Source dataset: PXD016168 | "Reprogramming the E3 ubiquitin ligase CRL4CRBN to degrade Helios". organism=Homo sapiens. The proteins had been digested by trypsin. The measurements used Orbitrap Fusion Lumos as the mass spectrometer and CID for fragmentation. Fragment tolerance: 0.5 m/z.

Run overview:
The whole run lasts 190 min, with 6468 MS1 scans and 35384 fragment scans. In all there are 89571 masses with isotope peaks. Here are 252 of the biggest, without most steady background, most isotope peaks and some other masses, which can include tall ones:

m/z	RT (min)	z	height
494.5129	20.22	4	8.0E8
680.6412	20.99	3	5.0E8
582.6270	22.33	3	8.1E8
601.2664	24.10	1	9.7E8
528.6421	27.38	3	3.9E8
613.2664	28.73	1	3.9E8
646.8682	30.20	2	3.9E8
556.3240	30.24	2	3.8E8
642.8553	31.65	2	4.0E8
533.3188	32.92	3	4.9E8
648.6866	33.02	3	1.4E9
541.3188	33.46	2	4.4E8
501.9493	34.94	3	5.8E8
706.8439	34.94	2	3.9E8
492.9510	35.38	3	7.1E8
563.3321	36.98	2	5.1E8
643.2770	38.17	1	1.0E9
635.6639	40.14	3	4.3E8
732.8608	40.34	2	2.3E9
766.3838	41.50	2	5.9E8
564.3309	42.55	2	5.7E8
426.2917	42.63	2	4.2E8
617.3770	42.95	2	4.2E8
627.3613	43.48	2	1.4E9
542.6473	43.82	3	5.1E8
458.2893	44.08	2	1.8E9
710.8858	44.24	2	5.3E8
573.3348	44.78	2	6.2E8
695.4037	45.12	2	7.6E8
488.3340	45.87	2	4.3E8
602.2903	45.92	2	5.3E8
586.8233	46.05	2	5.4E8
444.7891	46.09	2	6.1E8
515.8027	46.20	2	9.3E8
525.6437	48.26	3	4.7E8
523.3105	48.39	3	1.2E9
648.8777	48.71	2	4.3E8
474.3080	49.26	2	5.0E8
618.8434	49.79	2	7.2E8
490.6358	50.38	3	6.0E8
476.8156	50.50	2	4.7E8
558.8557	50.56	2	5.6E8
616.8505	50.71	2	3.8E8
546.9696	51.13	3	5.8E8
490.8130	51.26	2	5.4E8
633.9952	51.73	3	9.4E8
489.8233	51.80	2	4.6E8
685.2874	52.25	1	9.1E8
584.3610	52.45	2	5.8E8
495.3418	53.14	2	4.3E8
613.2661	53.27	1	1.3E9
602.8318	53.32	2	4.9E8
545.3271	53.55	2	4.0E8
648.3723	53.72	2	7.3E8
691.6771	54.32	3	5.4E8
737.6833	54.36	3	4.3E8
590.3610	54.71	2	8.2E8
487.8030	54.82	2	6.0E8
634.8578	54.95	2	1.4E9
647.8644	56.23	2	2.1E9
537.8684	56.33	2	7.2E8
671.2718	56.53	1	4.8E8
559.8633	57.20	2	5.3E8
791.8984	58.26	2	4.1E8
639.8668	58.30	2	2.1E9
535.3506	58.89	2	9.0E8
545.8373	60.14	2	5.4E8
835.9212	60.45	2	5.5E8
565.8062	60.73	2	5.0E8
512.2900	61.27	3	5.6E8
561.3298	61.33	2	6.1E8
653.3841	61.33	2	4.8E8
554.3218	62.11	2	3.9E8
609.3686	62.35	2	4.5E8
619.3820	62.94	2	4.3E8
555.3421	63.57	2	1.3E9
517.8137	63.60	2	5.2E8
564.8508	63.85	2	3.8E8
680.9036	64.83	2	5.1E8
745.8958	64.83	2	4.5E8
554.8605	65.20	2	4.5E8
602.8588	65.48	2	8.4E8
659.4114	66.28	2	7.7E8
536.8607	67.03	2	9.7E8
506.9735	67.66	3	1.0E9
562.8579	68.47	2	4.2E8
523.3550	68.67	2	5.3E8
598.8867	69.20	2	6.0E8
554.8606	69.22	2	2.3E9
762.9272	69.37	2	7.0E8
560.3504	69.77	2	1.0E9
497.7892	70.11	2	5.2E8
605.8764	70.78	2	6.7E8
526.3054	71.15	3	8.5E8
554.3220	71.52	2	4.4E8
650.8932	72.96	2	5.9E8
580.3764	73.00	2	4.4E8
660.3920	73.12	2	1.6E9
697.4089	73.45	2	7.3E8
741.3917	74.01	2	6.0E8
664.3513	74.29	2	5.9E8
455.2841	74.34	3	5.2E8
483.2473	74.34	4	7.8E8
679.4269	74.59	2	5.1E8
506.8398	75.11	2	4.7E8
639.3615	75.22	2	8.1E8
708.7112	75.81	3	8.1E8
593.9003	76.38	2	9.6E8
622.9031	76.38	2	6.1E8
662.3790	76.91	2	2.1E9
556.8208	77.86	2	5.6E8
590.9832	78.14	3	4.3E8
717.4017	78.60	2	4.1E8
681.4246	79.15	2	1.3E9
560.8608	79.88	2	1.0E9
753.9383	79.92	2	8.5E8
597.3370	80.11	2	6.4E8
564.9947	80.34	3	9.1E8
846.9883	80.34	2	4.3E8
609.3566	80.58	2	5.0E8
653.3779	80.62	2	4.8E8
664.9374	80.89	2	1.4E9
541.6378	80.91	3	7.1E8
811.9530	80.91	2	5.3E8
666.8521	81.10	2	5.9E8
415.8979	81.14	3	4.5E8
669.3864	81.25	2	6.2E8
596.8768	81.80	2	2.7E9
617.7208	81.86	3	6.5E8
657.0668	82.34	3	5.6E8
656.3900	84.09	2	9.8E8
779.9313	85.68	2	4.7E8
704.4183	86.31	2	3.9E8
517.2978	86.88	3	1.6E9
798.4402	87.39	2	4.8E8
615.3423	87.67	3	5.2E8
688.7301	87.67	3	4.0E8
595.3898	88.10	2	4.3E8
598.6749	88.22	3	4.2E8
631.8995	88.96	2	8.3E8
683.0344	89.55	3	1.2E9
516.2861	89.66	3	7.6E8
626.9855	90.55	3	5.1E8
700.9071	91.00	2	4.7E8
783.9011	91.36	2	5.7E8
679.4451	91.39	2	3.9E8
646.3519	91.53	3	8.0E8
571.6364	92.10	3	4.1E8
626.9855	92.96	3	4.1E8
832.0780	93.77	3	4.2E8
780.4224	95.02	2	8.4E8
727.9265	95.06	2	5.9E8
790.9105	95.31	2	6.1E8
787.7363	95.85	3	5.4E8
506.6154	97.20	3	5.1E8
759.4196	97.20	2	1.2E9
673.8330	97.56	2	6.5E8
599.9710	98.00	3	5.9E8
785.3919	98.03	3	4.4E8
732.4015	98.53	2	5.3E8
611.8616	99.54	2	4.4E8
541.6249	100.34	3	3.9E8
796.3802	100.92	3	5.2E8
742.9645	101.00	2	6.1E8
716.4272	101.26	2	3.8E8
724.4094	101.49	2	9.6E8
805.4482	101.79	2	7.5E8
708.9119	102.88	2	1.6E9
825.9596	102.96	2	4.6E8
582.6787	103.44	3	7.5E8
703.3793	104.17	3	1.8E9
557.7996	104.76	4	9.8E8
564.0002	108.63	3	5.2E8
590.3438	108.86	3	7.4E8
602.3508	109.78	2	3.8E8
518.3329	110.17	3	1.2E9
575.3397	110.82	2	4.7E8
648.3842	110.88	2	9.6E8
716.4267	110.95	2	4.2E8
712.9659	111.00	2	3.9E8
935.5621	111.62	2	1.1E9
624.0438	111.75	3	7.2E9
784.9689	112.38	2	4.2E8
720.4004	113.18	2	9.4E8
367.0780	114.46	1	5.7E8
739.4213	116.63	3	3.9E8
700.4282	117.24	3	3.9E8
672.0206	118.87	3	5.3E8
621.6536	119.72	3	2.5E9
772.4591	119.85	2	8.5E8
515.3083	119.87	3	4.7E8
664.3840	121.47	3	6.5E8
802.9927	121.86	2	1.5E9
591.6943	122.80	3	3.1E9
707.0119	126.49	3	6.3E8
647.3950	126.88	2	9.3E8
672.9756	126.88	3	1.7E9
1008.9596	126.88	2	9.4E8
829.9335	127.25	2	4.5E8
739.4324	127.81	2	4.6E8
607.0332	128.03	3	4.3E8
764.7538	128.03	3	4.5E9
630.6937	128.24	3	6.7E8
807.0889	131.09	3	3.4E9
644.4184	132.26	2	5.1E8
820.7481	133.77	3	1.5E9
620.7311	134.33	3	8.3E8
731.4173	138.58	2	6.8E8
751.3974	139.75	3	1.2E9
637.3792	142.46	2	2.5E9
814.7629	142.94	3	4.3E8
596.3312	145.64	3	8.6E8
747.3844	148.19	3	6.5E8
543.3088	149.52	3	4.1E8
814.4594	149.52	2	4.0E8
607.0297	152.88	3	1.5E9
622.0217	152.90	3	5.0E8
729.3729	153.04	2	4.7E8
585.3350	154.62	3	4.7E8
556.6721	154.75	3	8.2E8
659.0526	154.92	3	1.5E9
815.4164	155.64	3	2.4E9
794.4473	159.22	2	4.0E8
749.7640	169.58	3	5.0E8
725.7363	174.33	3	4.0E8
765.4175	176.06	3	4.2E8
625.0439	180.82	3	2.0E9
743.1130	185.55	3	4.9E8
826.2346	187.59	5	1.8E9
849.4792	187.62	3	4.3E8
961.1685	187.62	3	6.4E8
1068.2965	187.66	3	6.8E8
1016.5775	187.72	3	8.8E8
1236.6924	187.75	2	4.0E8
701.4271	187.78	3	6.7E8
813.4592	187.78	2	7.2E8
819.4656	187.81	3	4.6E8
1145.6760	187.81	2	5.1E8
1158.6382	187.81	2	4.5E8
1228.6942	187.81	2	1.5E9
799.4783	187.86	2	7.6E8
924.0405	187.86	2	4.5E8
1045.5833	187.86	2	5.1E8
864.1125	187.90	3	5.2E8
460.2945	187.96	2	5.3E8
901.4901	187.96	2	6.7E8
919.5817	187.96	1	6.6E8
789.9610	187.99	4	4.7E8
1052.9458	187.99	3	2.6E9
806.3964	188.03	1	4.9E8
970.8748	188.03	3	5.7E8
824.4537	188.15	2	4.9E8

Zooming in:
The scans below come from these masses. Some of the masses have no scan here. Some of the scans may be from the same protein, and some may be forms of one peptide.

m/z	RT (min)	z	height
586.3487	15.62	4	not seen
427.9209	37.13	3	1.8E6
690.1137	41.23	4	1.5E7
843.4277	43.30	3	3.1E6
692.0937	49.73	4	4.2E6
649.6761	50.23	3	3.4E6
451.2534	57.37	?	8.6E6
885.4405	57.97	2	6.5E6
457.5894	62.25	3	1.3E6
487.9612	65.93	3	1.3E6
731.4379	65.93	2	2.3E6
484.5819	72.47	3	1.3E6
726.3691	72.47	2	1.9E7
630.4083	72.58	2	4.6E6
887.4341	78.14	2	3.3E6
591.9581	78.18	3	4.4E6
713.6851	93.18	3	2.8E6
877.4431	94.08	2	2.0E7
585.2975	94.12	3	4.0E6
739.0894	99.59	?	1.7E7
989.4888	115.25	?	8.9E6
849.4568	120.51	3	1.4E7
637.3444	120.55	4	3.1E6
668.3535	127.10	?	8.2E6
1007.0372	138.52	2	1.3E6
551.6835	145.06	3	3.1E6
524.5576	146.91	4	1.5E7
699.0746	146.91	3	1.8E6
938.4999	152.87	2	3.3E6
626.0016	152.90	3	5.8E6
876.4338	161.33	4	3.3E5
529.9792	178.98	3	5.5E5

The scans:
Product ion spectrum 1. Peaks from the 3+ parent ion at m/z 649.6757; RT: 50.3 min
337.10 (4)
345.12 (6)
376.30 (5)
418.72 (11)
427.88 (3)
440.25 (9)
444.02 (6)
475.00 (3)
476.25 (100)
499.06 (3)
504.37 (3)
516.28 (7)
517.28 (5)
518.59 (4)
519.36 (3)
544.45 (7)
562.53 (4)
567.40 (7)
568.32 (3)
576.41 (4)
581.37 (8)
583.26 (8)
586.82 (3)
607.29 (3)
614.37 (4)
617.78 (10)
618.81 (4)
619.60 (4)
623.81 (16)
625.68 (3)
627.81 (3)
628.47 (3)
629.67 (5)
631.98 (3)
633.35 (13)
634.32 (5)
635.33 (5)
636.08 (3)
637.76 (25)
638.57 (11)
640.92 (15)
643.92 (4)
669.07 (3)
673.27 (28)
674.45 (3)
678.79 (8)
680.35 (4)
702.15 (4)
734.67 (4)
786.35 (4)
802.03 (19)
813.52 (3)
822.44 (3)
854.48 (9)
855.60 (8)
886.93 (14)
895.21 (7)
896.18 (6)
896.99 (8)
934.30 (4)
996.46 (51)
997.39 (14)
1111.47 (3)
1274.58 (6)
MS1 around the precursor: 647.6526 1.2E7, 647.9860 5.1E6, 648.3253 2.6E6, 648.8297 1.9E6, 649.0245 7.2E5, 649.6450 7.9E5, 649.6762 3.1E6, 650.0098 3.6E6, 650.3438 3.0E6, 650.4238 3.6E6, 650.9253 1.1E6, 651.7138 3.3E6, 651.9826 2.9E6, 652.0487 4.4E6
Putative peptide: (tmt)-DTAYRDPLIPGAGSER (prob. 99%)
Source protein: Centrobin (CNTROB, Q8N137)
Fragment ions: 576.41 y6; 673.27 y7; 786.35 y8; 996.46 y10; 1111.47 y11; 802.03 y15(2+); 345.12 b1; 680.35 b4; 418.72 b5(2+); 476.25 b6(2+); 581.37 b8(2+); 1274.58 b9; 637.76 b9(2+); 822.44 b14(2+); 886.93 b15(2+); 674.45 y7+i; 997.39 y10+i

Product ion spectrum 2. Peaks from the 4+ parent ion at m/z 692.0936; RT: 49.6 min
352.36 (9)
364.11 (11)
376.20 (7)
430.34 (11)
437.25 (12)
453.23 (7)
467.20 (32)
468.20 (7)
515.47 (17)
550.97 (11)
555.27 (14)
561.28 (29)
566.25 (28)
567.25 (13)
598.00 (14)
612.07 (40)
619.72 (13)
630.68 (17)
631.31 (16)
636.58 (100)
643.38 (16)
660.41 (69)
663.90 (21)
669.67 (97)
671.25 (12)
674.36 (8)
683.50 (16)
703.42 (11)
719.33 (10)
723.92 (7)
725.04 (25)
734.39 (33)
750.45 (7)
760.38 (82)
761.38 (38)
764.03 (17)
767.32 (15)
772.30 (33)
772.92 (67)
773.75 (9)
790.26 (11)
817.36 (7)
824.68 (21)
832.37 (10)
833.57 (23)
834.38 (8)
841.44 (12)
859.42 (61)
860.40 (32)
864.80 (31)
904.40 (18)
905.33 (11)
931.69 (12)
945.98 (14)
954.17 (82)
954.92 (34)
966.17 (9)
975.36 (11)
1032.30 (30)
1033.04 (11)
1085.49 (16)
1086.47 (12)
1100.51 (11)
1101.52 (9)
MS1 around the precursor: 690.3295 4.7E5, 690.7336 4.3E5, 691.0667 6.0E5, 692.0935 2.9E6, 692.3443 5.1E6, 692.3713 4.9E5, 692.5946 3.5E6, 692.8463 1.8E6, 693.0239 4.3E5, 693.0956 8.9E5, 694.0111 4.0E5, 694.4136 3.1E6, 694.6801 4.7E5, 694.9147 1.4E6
Putative peptide: (tmt)-SISNEVPEHPC(cam)VSPVSNHVYER (prob. 99%)
Source protein: Pre-mRNA-processing factor 19 (PRPF19, Q9UMS4)
Fragment ions: 467.20 y3; 566.25 y4; 703.42 y5; 352.36 y5(2+); 817.36 y6; 904.40 y7; 1100.51 y9; 550.97 y9(2+); 723.92 y12(2+); 772.30 y13(2+); 954.17 y16(2+); 636.58 y16(3+); 669.67 y17(3+); 750.45 y19(3+); 631.31 b4; 760.38 b5; 859.42 b6; 1085.49 b8; 612.07 b9(2+); 660.41 b10(2+); 833.57 b13(2+); 931.69 b15(2+); 1032.30 b17(2+); 734.39 b18(3+); 430.34 b2 or b6(2+); 468.20 y3+i; 567.25 y4+i; 761.38 b5+i; 860.40 b6+i; 1086.47 b8+i; 1101.52 y9+i

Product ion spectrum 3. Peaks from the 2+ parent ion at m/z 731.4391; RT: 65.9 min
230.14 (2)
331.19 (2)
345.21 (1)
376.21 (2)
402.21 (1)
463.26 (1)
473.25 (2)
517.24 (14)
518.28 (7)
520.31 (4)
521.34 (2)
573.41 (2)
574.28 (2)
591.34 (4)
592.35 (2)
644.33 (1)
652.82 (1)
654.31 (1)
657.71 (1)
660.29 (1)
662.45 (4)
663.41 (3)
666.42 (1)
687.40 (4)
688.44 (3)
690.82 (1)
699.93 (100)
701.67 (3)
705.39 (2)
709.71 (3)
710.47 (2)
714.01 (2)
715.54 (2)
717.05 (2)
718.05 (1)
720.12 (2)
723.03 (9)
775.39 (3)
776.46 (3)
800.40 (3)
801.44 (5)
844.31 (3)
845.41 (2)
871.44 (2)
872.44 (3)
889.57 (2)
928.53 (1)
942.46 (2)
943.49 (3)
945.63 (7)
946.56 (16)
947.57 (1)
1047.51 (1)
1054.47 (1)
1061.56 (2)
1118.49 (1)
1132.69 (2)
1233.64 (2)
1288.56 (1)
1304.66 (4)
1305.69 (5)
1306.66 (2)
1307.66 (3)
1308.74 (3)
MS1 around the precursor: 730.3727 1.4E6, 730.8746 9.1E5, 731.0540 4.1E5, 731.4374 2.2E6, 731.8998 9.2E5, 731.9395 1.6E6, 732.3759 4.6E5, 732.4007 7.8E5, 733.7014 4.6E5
Putative peptide: (tmt)-TADGLLAAGSK(tmt) (prob. 99%)
Source protein: Guanine nucleotide-binding protein subunit beta-like protein 1 (GNB1L, Q9BYB4)
Fragment ions: 376.21 y1; 463.26 y2; 520.31 y3; 591.34 y4; 662.45 y5; 775.39 y6; 945.63 y8; 517.24 b3; 687.40 b5; 800.40 b6; 871.44 b7

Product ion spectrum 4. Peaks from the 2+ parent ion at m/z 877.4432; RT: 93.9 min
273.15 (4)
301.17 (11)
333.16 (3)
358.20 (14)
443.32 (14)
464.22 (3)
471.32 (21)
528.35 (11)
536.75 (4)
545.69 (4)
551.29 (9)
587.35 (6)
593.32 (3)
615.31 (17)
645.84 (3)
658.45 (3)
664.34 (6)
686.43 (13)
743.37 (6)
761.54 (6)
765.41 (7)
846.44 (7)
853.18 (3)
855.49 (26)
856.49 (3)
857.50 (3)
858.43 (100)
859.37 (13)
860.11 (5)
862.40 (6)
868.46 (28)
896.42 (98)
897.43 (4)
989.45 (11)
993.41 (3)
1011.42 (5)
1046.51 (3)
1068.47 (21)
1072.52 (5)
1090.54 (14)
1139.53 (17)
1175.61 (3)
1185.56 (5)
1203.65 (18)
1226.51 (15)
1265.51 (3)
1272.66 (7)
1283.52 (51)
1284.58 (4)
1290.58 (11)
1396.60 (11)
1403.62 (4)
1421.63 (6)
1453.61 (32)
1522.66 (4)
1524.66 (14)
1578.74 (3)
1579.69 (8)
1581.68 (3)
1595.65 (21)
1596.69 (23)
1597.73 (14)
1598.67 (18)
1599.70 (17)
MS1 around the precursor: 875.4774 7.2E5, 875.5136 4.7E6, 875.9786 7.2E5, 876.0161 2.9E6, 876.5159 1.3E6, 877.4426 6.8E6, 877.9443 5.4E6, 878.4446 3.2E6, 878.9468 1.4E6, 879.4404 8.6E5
Putative peptide: (tmt)-AGLGSAGDMTLSMTGR (prob. 99%)
Source protein: Coiled-coil domain-containing protein 9 (CCDC9, Q9Y3X0)
Fragment ions: 333.16 y3; 464.22 y4; 551.29 y5; 664.34 y6; 765.41 y7; 896.42 y8; 1011.42 y9; 1068.47 y10; 1139.53 y11; 1226.51 y12; 1283.52 y13; 1396.60 y14; 1453.61 y15; 301.17 b1; 358.20 b2; 471.32 b3; 528.35 b4; 615.31 b5; 686.43 b6; 743.37 b7; 858.43 b8; 989.45 b9; 1090.54 b10; 1203.65 b11; 1290.58 b12; 1421.63 b13; 1522.66 b14; 1579.69 b15; 993.41 y9-18; 1265.51 y13-18; 1072.52 b10-18; 1185.56 b11-18; 1272.66 b12-18; 1403.62 b13-18; 273.15 a1; 443.32 a3; 587.35 a5; 658.45 a6; 1175.61 a11; 868.46 parent-18(2+); 859.37 b8+i; 897.43 y8+i; 1284.58 y13+i

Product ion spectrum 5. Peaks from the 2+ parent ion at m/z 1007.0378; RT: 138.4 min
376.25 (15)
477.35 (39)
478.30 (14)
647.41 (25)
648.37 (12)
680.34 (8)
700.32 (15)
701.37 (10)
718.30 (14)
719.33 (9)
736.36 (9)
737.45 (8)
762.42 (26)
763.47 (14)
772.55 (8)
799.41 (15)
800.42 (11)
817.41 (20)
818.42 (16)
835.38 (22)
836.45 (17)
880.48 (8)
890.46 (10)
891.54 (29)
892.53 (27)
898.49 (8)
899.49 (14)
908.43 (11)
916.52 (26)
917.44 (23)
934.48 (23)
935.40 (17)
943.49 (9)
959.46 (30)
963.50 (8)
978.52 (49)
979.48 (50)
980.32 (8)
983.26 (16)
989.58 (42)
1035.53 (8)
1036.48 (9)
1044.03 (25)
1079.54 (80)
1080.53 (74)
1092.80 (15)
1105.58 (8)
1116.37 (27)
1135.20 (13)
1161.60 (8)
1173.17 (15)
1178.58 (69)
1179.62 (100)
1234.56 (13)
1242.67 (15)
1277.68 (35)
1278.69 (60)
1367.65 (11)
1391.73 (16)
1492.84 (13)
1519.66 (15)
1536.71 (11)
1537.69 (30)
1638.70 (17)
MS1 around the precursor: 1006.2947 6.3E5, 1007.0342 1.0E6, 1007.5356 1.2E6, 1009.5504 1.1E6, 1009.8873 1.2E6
Putative peptide: STGFETLVVTSEDGITK(tmt) (prob. 99%)
Source protein: Enoyl-CoA delta isomerase 2 (ECI2, O75521)
Fragment ions: 376.25 y1; 477.35 y2; 647.41 y4; 762.42 y5; 891.54 y6; 978.52 y7; 1079.54 y8; 1178.58 y9; 1277.68 y10; 963.50 y16(2+); 736.36 b7; 835.38 b8; 934.48 b9; 1035.53 b10; 1536.71 b15; 1161.60 y9-17; 718.30 b7-18; 817.41 b8-18; 916.52 b9-18; 478.30 y2+i; 648.37 y4+i; 763.47 y5+i; 935.40 b9+i

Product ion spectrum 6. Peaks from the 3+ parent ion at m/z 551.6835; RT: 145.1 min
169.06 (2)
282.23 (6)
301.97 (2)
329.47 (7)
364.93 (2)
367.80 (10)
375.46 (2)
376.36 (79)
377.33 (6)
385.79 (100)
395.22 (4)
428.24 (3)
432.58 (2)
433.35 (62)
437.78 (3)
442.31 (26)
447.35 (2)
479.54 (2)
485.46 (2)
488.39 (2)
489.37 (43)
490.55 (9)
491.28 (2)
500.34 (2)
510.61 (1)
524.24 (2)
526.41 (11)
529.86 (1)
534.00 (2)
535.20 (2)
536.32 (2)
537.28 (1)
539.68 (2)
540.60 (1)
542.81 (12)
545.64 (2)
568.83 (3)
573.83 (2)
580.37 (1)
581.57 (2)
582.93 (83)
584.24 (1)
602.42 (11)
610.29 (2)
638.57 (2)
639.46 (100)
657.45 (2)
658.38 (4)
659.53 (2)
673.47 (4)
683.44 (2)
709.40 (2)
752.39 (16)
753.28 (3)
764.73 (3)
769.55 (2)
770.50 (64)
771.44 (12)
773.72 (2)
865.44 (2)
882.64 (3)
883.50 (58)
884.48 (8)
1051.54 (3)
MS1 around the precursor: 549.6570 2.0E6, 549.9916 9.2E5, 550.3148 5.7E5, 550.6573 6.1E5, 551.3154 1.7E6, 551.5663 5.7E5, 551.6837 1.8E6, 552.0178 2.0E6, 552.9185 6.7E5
Putative peptide: (tmt)-PPSATSIPAILK(tmt) (prob. 99%)
Source protein: Pre-mRNA-processing factor 19 (PRPF19, Q9UMS4)
Fragment ions: 376.36 y1; 489.37 y2; 602.42 y3; 673.47 y4; 770.50 y5; 385.79 b6(2+); 883.50 b7; 1051.54 b9; 526.41 b9(2+); 582.93 b10(2+); 639.46 b11(2+); 752.39 b6-18; 433.35 b7-18(2+); 573.83 b10-18(2+); 442.31 y6(2+) or b7(2+); 377.33 y1+i; 490.55 y2+i; 753.28 b6-18+i; 771.44 y5+i; 884.48 b7+i

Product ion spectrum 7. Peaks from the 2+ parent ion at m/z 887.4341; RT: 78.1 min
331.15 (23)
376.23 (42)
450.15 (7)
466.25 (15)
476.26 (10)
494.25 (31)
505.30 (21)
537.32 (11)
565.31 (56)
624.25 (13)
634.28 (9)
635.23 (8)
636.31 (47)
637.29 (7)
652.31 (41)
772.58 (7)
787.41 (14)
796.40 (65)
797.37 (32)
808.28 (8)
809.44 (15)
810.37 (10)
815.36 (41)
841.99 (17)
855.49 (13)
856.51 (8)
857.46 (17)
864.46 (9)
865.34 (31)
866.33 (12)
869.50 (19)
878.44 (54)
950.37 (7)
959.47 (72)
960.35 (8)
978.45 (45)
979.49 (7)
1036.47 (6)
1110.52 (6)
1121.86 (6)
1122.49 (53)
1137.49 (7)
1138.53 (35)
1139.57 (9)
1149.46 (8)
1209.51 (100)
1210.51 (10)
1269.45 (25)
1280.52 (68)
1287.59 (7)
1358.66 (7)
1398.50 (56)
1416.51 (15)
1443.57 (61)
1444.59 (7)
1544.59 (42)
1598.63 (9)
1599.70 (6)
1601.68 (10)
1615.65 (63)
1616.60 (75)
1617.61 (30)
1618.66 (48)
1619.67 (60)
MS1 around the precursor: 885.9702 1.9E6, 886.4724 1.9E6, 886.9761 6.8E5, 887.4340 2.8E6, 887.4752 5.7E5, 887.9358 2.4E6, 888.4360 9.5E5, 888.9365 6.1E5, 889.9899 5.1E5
Putative peptide: (tmt)-TYASYYC(cam)MEK(tmt) (prob. 99%)
Source protein: Probable ATP-dependent RNA helicase DDX60 (DDX60, Q8IY21) (or a close relative)
Fragment ions: 376.23 y1; 505.30 y2; 636.31 y3; 796.40 y4; 959.47 y5; 1122.49 y6; 1209.51 y7; 1280.52 y8; 1443.57 y9; 331.15 b1; 494.25 b2; 565.31 b3; 652.31 b4; 815.36 b5; 978.45 b6; 1138.53 b7; 1269.45 b8; 1398.50 b9; 476.26 b2-18; 634.28 b4-18; 466.25 a2; 537.32 a3; 624.25 a4; 787.41 a5; 950.37 a6; 1110.52 a7; 878.44 parent-18(2+); 637.29 y3+i; 797.37 y4+i; 979.49 b6+i; 1139.57 b7+i; 1210.51 y7+i; 1444.59 y9+i

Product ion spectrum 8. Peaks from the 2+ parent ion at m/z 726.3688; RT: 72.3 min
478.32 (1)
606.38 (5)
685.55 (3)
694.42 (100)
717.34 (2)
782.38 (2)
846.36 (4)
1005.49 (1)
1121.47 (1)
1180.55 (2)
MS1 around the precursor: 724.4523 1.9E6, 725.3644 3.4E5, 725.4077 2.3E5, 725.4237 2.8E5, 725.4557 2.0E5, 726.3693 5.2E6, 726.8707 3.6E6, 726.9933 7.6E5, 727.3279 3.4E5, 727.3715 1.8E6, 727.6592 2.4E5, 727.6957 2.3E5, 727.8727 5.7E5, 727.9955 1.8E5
Putative peptide: (tmt)-TFQPGSWM(ox)PR (prob. 90%)
Source protein: NADH dehydrogenase [ubiquinone] 1 alpha subcomplex assembly factor 2 (NDUFAF2, Q8N183)
Fragment ions: 846.36 y7; 1121.47 y9; 478.32 b2; 606.38 b3; 1180.55 b8; 685.55 b4-18; 717.34 parent-18(2+)

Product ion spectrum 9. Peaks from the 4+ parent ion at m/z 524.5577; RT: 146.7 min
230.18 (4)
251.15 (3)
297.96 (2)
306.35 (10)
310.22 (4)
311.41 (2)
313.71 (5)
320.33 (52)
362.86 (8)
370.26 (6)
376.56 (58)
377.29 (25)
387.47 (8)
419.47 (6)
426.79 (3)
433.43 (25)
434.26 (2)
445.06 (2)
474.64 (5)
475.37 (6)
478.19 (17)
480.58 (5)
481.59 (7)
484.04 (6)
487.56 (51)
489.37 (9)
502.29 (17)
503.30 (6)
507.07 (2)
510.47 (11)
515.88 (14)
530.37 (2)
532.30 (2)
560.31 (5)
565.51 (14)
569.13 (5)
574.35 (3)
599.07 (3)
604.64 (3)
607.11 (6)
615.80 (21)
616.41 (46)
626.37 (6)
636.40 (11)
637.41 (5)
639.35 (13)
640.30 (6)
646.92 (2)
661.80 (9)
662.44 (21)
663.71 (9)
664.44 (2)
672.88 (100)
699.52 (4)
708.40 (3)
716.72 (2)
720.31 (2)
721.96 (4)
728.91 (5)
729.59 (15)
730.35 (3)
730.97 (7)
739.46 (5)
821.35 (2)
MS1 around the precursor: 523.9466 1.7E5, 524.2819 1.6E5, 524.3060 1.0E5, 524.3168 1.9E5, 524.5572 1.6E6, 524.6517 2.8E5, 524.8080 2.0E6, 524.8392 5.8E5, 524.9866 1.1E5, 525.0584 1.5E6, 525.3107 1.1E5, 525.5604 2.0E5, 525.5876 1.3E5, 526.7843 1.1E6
Putative peptide: (tmt)-SGQHLITAVADHLFK(tmt) (prob. 98%)
Source protein: Alanyl-tRNA editing protein Aarsd1 (AARSD1, Q9BTE6)
Fragment ions: 636.40 y3; 387.47 y4(2+); 565.51 y8(2+); 615.80 y9(2+); 672.88 y10(2+); 728.91 y11(2+); 502.29 b3; 639.35 b4; 320.33 b4(2+); 433.43 b6(2+); 661.80 b11(2+); 487.56 b12(3+); 510.47 b8-18(2+); 376.56 y1 or b5(2+); 503.30 b3+i; 637.41 y3+i; 640.30 b4+i

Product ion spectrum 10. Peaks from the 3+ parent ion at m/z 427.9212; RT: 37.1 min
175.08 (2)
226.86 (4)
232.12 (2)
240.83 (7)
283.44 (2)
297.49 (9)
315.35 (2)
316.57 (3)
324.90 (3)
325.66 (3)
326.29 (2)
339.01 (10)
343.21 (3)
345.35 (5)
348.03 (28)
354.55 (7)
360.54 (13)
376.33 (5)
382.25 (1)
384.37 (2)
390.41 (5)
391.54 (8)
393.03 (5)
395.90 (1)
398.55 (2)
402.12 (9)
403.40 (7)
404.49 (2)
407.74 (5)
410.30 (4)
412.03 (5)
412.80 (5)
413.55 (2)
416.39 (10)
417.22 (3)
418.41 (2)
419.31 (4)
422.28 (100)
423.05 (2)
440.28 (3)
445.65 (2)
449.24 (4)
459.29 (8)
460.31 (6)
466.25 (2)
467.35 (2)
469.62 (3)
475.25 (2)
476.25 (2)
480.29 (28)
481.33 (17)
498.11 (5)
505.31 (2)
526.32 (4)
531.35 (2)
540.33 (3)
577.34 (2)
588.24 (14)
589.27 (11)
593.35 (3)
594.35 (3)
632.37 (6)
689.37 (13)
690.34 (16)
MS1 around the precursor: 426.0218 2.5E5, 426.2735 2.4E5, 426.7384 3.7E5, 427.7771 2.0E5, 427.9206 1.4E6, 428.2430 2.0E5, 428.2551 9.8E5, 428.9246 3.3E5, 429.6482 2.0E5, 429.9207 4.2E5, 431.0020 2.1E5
Putative peptide: (tmt)-IHLTENGIR (prob. 99%)
Source protein: Leucine--tRNA ligase, cytoplasmic (LARS1, Q9P2J5)
Fragment ions: 459.29 y4; 588.24 y5; 689.37 y6; 402.12 y7(2+); 343.21 b1; 480.29 b2; 593.35 b3; 297.49 b3(2+); 348.03 b4(2+); 339.01 b4-18(2+); 422.28 parent-18(3+)

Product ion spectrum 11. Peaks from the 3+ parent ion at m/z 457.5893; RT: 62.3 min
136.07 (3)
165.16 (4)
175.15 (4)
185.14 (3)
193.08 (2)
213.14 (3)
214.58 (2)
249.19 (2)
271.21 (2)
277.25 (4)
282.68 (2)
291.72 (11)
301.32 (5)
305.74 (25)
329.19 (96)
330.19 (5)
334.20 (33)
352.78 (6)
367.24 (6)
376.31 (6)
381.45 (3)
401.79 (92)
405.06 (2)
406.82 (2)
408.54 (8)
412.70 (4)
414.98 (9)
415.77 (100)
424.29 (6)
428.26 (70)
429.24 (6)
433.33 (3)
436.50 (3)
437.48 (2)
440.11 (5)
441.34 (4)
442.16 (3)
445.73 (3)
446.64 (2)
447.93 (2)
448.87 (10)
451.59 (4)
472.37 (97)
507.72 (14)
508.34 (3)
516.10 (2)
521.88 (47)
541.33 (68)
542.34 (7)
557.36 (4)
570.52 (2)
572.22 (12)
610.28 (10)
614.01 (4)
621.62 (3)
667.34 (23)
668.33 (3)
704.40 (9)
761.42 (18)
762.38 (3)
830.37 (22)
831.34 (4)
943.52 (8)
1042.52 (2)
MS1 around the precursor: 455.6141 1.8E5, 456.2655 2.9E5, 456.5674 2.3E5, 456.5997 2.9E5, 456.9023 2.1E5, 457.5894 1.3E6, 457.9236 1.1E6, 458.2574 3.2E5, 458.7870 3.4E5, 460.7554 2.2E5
Putative peptide: (tmt)-HGWGYLVPGR (prob. 99%)
Source protein: DNA polymerase subunit gamma-1 (POLG, P54098)
Fragment ions: 175.15 y1; 329.19 y3; 165.16 y3(2+); 428.26 y4; 214.58 y4(2+); 541.33 y5; 271.21 y5(2+); 704.40 y6; 352.78 y6(2+); 761.42 y7; 381.45 y7(2+); 367.24 b1; 424.29 b2; 610.28 b3; 305.74 b3(2+); 667.34 b4; 334.20 b4(2+); 830.37 b5; 415.77 b5(2+); 943.52 b6; 472.37 b6(2+); 1042.52 b7; 521.88 b7(2+); 136.07 Y immonium; 429.24 y4+i; 542.34 y5+i; 668.33 b4+i; 762.38 y7+i; 831.34 b5+i

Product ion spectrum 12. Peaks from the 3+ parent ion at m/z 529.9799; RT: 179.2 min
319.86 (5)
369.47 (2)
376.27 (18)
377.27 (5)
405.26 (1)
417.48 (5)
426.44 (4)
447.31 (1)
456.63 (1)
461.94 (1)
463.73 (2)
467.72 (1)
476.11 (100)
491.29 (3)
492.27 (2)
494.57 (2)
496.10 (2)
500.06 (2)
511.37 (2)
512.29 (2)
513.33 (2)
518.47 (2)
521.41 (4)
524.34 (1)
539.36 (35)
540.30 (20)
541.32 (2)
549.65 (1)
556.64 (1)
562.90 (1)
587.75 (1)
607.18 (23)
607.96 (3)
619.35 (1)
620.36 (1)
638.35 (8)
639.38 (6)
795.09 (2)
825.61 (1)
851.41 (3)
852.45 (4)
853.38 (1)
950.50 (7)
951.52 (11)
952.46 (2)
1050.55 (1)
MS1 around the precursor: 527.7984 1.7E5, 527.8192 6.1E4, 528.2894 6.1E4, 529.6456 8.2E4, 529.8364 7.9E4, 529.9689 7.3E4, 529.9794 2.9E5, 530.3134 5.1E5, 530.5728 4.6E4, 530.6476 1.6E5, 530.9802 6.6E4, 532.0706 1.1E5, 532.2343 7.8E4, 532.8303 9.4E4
Putative peptide: (tmt)-EFITMVVYK(tmt) (prob. 98%)
Source protein: Calpain-7 (CAPN7, Q9Y6W3)
Fragment ions: 376.27 y1; 539.36 y2; 638.35 y3; 319.86 y3(2+); 851.41 b5; 950.50 b6; 476.11 b6(2+); 521.41 y2-18; 951.52 y6-18; 607.18 b8(2+) or y8-17(2+); 377.27 y1+i; 952.46 y6-18+i

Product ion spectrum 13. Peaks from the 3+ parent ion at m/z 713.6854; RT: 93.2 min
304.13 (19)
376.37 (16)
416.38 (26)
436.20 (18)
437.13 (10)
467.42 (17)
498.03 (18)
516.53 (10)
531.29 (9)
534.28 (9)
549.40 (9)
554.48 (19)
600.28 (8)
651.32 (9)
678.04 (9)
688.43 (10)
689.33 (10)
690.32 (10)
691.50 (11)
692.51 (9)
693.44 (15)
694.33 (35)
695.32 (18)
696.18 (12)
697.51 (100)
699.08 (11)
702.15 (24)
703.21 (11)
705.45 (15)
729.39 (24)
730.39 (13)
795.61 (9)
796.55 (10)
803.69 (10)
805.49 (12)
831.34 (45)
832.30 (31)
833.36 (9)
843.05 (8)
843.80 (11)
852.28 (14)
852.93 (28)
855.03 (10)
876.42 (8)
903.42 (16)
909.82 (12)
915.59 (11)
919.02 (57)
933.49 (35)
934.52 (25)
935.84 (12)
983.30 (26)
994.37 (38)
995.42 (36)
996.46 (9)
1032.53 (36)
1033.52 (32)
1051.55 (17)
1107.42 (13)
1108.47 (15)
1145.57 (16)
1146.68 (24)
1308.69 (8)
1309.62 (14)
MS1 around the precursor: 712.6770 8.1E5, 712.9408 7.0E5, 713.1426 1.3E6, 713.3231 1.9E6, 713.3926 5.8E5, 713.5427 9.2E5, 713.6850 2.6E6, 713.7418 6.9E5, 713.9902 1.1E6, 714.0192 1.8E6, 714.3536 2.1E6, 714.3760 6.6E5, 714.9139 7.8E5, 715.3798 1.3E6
Putative peptide: (tmt)-QELEFGVIYHC(cam)TEER (prob. 99%)
Source protein: Inositol monophosphatase 2 (IMPA2, O14732)
Fragment ions: 304.13 y2; 534.28 y4; 694.33 y5; 831.34 y6; 994.37 y7; 498.03 y7(2+); 1107.42 y8; 554.48 y8(2+); 600.28 b3; 729.39 b4; 876.42 b5; 933.49 b6; 1032.53 b7; 1145.57 b8; 1308.69 b9; 803.69 b11(2+); 983.30 b14(2+); 695.32 y5+i; 730.39 b4+i; 832.30 y6+i; 934.52 b6+i

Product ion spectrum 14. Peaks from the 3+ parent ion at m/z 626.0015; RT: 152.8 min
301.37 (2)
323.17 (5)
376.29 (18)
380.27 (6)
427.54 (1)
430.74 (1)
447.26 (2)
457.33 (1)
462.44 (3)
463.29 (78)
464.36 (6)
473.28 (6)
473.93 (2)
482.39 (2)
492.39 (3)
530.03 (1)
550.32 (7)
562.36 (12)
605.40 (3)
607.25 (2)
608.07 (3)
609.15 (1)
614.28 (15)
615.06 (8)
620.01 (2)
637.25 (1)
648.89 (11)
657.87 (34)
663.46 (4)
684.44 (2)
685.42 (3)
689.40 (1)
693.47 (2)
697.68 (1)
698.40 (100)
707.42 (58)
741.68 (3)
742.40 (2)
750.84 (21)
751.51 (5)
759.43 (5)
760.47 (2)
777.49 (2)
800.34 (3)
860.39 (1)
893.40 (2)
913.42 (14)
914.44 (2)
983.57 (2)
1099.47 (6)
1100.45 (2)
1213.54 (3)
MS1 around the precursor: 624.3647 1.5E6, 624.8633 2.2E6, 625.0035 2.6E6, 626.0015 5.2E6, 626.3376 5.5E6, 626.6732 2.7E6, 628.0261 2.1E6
Putative peptide: (tmt)-DYEYLWNTVSK(tmt) (prob. 99%)
Source protein: Probable ATP-dependent RNA helicase DDX60 (DDX60, Q8IY21)
Fragment ions: 376.29 y1; 463.29 y2; 562.36 y3; 663.46 y4; 777.49 y5; 637.25 b3; 800.34 b4; 913.42 b5; 1099.47 b6; 550.32 b6(2+); 1213.54 b7; 657.87 b8(2+); 707.42 b9(2+); 750.84 b10(2+); 759.43 y5-18; 380.27 y5-18(2+); 473.28 y6-18(2+); 648.89 b8-18(2+); 698.40 b9-18(2+); 464.36 y2+i; 914.44 b5+i; 1100.45 b6+i

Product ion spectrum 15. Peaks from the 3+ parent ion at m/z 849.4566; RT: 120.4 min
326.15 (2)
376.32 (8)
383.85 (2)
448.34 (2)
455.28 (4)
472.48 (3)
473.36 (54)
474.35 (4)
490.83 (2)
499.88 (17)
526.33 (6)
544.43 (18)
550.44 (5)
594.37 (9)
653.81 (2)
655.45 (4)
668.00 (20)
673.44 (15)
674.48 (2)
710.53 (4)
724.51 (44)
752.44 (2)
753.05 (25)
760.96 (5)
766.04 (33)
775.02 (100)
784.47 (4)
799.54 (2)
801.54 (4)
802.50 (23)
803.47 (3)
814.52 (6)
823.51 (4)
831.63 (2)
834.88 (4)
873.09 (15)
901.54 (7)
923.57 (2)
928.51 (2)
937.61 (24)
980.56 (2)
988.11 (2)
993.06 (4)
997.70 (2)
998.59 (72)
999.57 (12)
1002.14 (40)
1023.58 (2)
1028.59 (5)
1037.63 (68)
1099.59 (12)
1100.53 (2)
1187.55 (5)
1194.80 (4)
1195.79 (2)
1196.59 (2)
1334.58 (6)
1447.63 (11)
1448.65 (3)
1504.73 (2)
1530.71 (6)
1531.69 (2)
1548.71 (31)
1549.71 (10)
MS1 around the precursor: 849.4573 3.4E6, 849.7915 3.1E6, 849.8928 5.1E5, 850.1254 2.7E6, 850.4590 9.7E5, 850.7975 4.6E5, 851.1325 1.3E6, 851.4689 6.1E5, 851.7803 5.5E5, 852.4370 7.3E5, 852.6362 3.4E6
Putative peptide: (tmt)-GPRPEEYEFLTPVEEAPK(tmt) (prob. 99%)
Source protein: Rho GDP-dissociation inhibitor 2 (ARHGDIB, P52566)
Fragment ions: 376.32 y1; 473.36 y2; 544.43 y3; 673.44 y4; 802.50 y5; 901.54 y6; 998.59 y7; 499.88 y7(2+); 1099.59 y8; 550.44 y8(2+); 1187.55 b8; 594.37 b8(2+); 1334.58 b9; 668.00 b9(2+); 1447.63 b10; 724.51 b10(2+); 1548.71 b11; 775.02 b11(2+); 823.51 b12(2+); 873.09 b13(2+); 937.61 b14(2+); 1002.14 b15(2+); 1037.63 b16(2+); 455.28 y2-18; 526.33 y3-18; 655.45 y4-18; 784.47 y5-18; 1194.80 y9-18; 1530.71 b11-18; 766.04 b11-18(2+); 814.52 b12-18(2+); 993.06 b15-18(2+); 1028.59 b16-18(2+); 474.35 y2+i; 674.48 y4+i; 803.47 y5+i; 999.57 y7+i; 1100.53 y8+i; 1195.79 y9-18+i; 1448.65 b10+i; 1531.69 b11-18+i; 1549.71 b11+i

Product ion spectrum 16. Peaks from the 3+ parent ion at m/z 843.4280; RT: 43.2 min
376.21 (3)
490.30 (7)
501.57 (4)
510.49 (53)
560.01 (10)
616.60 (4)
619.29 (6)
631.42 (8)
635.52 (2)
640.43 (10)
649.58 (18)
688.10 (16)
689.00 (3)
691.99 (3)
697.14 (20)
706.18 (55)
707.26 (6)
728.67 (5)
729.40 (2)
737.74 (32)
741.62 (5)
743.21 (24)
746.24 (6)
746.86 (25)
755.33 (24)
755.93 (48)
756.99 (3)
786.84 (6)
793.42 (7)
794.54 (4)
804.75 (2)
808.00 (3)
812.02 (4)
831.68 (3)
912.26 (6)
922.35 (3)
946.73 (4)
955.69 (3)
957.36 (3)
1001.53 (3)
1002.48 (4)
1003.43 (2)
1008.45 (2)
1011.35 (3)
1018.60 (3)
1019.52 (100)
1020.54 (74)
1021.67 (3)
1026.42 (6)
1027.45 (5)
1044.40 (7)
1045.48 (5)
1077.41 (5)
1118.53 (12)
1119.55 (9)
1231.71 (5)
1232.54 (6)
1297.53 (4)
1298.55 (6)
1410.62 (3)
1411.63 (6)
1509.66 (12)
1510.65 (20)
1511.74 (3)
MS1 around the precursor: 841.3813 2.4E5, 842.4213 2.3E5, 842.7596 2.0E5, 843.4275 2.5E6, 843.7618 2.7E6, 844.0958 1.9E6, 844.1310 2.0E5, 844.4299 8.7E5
Putative peptide: NDHLTSTTSSPGVIVPESSENK(tmt) (prob. 99%)
Source protein: Geminin (GMNN, O75496)
Fragment ions: 376.21 y1; 490.30 y2; 619.29 y3; 793.42 y5; 1019.52 y7; 510.49 y7(2+); 1118.53 y8; 560.01 y8(2+); 1231.71 y9; 743.21 y12(2+); 957.36 b9; 1044.40 b10; 1297.53 b13; 649.58 b13(2+); 1410.62 b14; 1509.66 b15; 755.33 b15(2+); 1001.53 y7-18; 1002.48 y7-17; 1026.42 b10-18; 640.43 b13-18(2+); 697.14 b14-18(2+) or b14-17(2+); 706.18 b14(2+) or y4; 746.86 b15-17(2+) or b15-18(2+); 794.54 y5+i; 1003.43 y7-17+i; 1020.54 y7+i; 1045.48 b10+i; 1119.55 y8+i

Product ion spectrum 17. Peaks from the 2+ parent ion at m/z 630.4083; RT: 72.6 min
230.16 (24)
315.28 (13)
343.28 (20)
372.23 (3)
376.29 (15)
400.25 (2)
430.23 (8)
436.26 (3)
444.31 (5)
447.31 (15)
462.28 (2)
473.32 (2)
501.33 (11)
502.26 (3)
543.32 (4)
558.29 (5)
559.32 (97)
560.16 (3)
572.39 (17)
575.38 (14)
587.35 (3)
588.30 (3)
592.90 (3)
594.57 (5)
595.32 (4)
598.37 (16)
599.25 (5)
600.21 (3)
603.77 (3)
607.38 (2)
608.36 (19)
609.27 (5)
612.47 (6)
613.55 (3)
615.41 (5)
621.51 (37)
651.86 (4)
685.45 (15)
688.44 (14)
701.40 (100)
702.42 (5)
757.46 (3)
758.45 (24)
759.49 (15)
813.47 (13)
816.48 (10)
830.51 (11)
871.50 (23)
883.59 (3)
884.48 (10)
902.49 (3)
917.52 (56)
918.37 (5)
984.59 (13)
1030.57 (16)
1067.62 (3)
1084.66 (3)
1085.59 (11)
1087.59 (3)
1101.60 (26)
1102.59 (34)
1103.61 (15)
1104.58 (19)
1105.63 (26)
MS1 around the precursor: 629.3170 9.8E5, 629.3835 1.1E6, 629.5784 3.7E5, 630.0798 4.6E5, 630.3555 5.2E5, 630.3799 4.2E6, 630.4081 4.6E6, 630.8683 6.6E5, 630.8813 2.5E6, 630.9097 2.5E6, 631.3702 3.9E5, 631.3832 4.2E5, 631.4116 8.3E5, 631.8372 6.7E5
Putative peptide: (tmt)-LSAALQAK(tmt) (prob. 99%)
Source protein: Ski oncogene (SKI, P12755)
Fragment ions: 376.29 y1; 447.31 y2; 575.38 y3; 688.44 y4; 759.49 y5; 830.51 y6; 917.52 y7; 343.28 b1; 501.33 b3; 572.39 b4; 685.45 b5; 813.47 b6; 884.48 b7; 558.29 y3-17; 315.28 a1; 473.32 a3; 621.51 parent-18(2+); 502.26 b3+i; 918.37 y7+i

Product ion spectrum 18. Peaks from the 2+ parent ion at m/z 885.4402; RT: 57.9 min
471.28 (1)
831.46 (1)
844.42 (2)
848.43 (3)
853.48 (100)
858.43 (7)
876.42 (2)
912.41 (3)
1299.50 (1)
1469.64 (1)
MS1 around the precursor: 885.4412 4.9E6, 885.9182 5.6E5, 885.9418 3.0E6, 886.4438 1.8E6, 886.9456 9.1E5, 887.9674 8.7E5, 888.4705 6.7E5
Putative peptide: (tmt)-AGLGSAGDMTLSM(ox)TGR (prob. 30%); (tmt)-AGLGSAGDM(ox)TLSMTGR (prob. 30%)
These differ only in where the modification sits.
Source protein: Coiled-coil domain-containing protein 9 (CCDC9, Q9Y3X0), if the peptide is right
Fragment ions for the leading candidate: 912.41 y8; 1299.50 y13; 1469.64 y15; 471.28 b3; 858.43 b8; 876.42 parent-18(2+)

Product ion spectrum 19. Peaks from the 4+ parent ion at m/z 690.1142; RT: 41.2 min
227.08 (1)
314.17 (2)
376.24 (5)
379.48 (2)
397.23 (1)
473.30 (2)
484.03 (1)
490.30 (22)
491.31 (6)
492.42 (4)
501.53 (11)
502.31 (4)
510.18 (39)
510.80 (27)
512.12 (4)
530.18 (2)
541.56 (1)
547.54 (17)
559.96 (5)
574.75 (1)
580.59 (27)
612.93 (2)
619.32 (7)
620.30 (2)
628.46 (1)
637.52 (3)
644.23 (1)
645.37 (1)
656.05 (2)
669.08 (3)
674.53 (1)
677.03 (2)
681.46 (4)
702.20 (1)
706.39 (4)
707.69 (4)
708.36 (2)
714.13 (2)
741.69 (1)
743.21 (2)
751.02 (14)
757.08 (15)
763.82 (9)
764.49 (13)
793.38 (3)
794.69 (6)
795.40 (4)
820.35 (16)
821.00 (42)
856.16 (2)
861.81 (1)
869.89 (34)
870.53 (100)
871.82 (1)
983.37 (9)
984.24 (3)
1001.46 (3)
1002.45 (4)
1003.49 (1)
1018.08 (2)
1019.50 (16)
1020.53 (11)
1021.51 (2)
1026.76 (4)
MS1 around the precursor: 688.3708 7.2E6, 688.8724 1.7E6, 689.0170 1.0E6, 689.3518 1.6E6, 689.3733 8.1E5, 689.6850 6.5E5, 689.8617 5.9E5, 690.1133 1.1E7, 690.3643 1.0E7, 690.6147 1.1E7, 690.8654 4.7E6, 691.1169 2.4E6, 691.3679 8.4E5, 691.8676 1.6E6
Relative to scan 16, this peptide measures about 229.17 Da heavier. The peaks in common include scan 16's y1, y2, y3, y7, y7(2+) and y8(2+). Shifted by that mass, divided by the ion's charge: that scan's b13(2+) to 763.82, b15(2+) to 869.89.
Putative peptide: (tmt)-NDHLTSTTSSPGVIVPESSENK(tmt) (prob. 90%)
Source protein: Geminin (GMNN, O75496)
Fragment ions: 376.24 y1; 490.30 y2; 619.32 y3; 706.39 y4; 1019.50 y7; 510.18 y7(2+); 559.96 y8(2+); 637.52 b10(2+); 763.82 b13(2+); 820.35 b14(2+); 869.89 b15(2+); 983.37 b17(2+); 1026.76 b18(2+); 1001.46 y7-18; 1002.45 y7-17; 491.31 y2+i; 620.30 y3+i; 1003.49 y7-17+i; 1020.53 y7+i

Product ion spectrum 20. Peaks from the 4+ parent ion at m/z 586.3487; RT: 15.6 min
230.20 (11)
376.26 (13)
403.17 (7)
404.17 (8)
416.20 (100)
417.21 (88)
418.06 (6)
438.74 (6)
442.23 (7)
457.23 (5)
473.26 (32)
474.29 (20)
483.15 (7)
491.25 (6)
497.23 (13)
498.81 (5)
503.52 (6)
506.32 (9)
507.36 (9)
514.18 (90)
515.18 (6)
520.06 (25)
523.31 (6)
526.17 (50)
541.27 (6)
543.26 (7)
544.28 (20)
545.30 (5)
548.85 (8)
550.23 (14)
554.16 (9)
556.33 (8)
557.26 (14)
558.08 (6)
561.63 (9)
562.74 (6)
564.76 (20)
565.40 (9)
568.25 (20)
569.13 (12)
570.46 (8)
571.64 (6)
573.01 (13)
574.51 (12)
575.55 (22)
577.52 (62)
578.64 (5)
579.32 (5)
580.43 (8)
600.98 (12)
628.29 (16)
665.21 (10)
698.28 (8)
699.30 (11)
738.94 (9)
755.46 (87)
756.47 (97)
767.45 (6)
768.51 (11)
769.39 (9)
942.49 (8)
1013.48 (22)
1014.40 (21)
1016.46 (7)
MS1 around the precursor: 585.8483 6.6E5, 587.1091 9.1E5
Putative peptide: unidentified

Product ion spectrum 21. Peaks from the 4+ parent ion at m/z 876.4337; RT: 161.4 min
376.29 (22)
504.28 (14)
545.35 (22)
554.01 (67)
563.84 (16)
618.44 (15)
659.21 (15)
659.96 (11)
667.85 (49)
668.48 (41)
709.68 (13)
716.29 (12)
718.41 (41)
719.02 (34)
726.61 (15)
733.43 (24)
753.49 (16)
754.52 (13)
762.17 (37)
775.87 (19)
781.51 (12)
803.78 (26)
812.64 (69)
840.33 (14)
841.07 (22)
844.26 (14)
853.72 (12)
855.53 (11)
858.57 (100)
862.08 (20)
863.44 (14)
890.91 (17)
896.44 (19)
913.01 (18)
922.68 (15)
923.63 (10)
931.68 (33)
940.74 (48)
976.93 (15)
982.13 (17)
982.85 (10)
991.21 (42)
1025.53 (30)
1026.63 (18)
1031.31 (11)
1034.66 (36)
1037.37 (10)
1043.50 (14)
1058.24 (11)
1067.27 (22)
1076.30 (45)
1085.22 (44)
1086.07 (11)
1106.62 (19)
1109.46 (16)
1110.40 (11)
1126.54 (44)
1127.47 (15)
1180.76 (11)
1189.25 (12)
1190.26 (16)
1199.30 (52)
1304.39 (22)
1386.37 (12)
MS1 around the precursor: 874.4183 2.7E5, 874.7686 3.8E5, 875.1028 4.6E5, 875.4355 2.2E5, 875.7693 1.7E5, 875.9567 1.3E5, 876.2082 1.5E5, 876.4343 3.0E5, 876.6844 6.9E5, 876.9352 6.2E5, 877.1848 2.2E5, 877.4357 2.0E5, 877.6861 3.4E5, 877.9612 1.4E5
Putative peptide: QHESTIESDVPIDVETVTSTPMPLYDNQK(tmt) (prob. 99%)
Source protein: KAT8 regulatory NSL complex subunit 3 (KANSL3, Q9P2N6)
Fragment ions: 376.29 y1; 504.28 y2; 618.44 y3; 733.43 y4; 896.44 y5; 1106.62 y7; 554.01 y7(2+); 667.85 y9(2+); 718.41 y10(2+); 762.17 y11(2+); 812.64 y12(2+); 862.08 y13(2+); 976.93 y15(2+); 1189.25 y19(2+); 1126.54 b10; 563.84 b10(2+); 726.61 b13(2+); 775.87 b14(2+); 840.33 b15(2+); 890.91 b16(2+); 940.74 b17(2+); 991.21 b18(2+); 1034.66 b19(2+); 1085.22 b20(2+); 1199.30 b22(2+); 1304.39 b24(2+); 1109.46 b10-17; 931.68 b17-18(2+); 982.13 b18-18(2+); 1025.53 b19-18(2+); 1190.26 b22-18(2+); 1110.40 b10-17+i; 1127.47 b10+i

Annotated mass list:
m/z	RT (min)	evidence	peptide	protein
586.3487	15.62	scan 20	unassigned	-
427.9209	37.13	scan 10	(tmt)-IHLTENGIR	LARS1
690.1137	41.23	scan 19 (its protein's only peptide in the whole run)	(tmt)-NDHLTSTTSSPGVIVPESSENK(tmt)	GMNN (rests on one peptide)
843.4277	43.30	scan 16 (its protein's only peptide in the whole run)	NDHLTSTTSSPGVIVPESSENK(tmt)	GMNN (rests on one peptide)
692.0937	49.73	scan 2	(tmt)-SISNEVPEHPC(cam)VSPVSNHVYER	PRPF19
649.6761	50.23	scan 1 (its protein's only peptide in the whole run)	(tmt)-DTAYRDPLIPGAGSER	CNTROB (rests on one peptide)
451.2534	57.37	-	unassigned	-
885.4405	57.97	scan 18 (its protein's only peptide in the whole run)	(tmt)-AGLGSAGDMTLSM(ox)TGR (only a guess)	CCDC9, if the peptide is right (rests on one peptide)
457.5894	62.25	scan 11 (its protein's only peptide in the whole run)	(tmt)-HGWGYLVPGR	POLG (rests on one peptide)
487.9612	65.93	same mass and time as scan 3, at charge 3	(tmt)-TADGLLAAGSK(tmt)	GNB1L
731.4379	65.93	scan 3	(tmt)-TADGLLAAGSK(tmt)	GNB1L
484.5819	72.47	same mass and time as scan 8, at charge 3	(tmt)-TFQPGSWM(ox)PR	NDUFAF2
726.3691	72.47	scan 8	(tmt)-TFQPGSWM(ox)PR	NDUFAF2
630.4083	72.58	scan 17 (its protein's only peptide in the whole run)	(tmt)-LSAALQAK(tmt)	SKI (rests on one peptide)
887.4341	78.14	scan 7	(tmt)-TYASYYC(cam)MEK(tmt)	DDX60 (or a close relative)
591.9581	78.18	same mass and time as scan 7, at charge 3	(tmt)-TYASYYC(cam)MEK(tmt)	DDX60 (or a close relative)
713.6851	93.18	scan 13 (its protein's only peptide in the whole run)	(tmt)-QELEFGVIYHC(cam)TEER	IMPA2 (rests on one peptide)
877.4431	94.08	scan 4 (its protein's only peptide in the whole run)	(tmt)-AGLGSAGDMTLSMTGR	CCDC9 (rests on one peptide)
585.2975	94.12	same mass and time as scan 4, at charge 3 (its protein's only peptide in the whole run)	(tmt)-AGLGSAGDMTLSMTGR	CCDC9 (rests on one peptide)
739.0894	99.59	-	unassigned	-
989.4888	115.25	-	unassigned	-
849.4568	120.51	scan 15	(tmt)-GPRPEEYEFLTPVEEAPK(tmt)	ARHGDIB
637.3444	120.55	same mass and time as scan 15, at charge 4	(tmt)-GPRPEEYEFLTPVEEAPK(tmt)	ARHGDIB
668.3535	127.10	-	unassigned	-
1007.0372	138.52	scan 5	STGFETLVVTSEDGITK(tmt)	ECI2
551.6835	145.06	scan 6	(tmt)-PPSATSIPAILK(tmt)	PRPF19
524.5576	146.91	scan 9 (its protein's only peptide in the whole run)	(tmt)-SGQHLITAVADHLFK(tmt)	AARSD1 (rests on one peptide)
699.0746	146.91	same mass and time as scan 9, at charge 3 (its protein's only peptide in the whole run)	(tmt)-SGQHLITAVADHLFK(tmt)	AARSD1 (rests on one peptide)
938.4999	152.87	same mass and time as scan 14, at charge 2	(tmt)-DYEYLWNTVSK(tmt)	DDX60
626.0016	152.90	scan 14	(tmt)-DYEYLWNTVSK(tmt)	DDX60
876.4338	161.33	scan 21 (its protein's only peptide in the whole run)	QHESTIESDVPIDVETVTSTPMPLYDNQK(tmt)	KANSL3 (rests on one peptide)
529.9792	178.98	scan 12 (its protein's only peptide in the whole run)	(tmt)-EFITMVVYK(tmt)	CAPN7 (rests on one peptide)

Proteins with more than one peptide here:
- Scans 2 and 6: 2 peptides of Pre-mRNA-processing factor 19 (PRPF19, Q9UMS4). These scans cover residues 6-27 and 65-76 of its 504 residues.
- Scans 7 and 14: 2 peptides of Probable ATP-dependent RNA helicase DDX60 (DDX60, Q8IY21). These scans cover residues 407-417 and 792-801 of its 1712 residues. 1 of the peptides could also come from a close relative.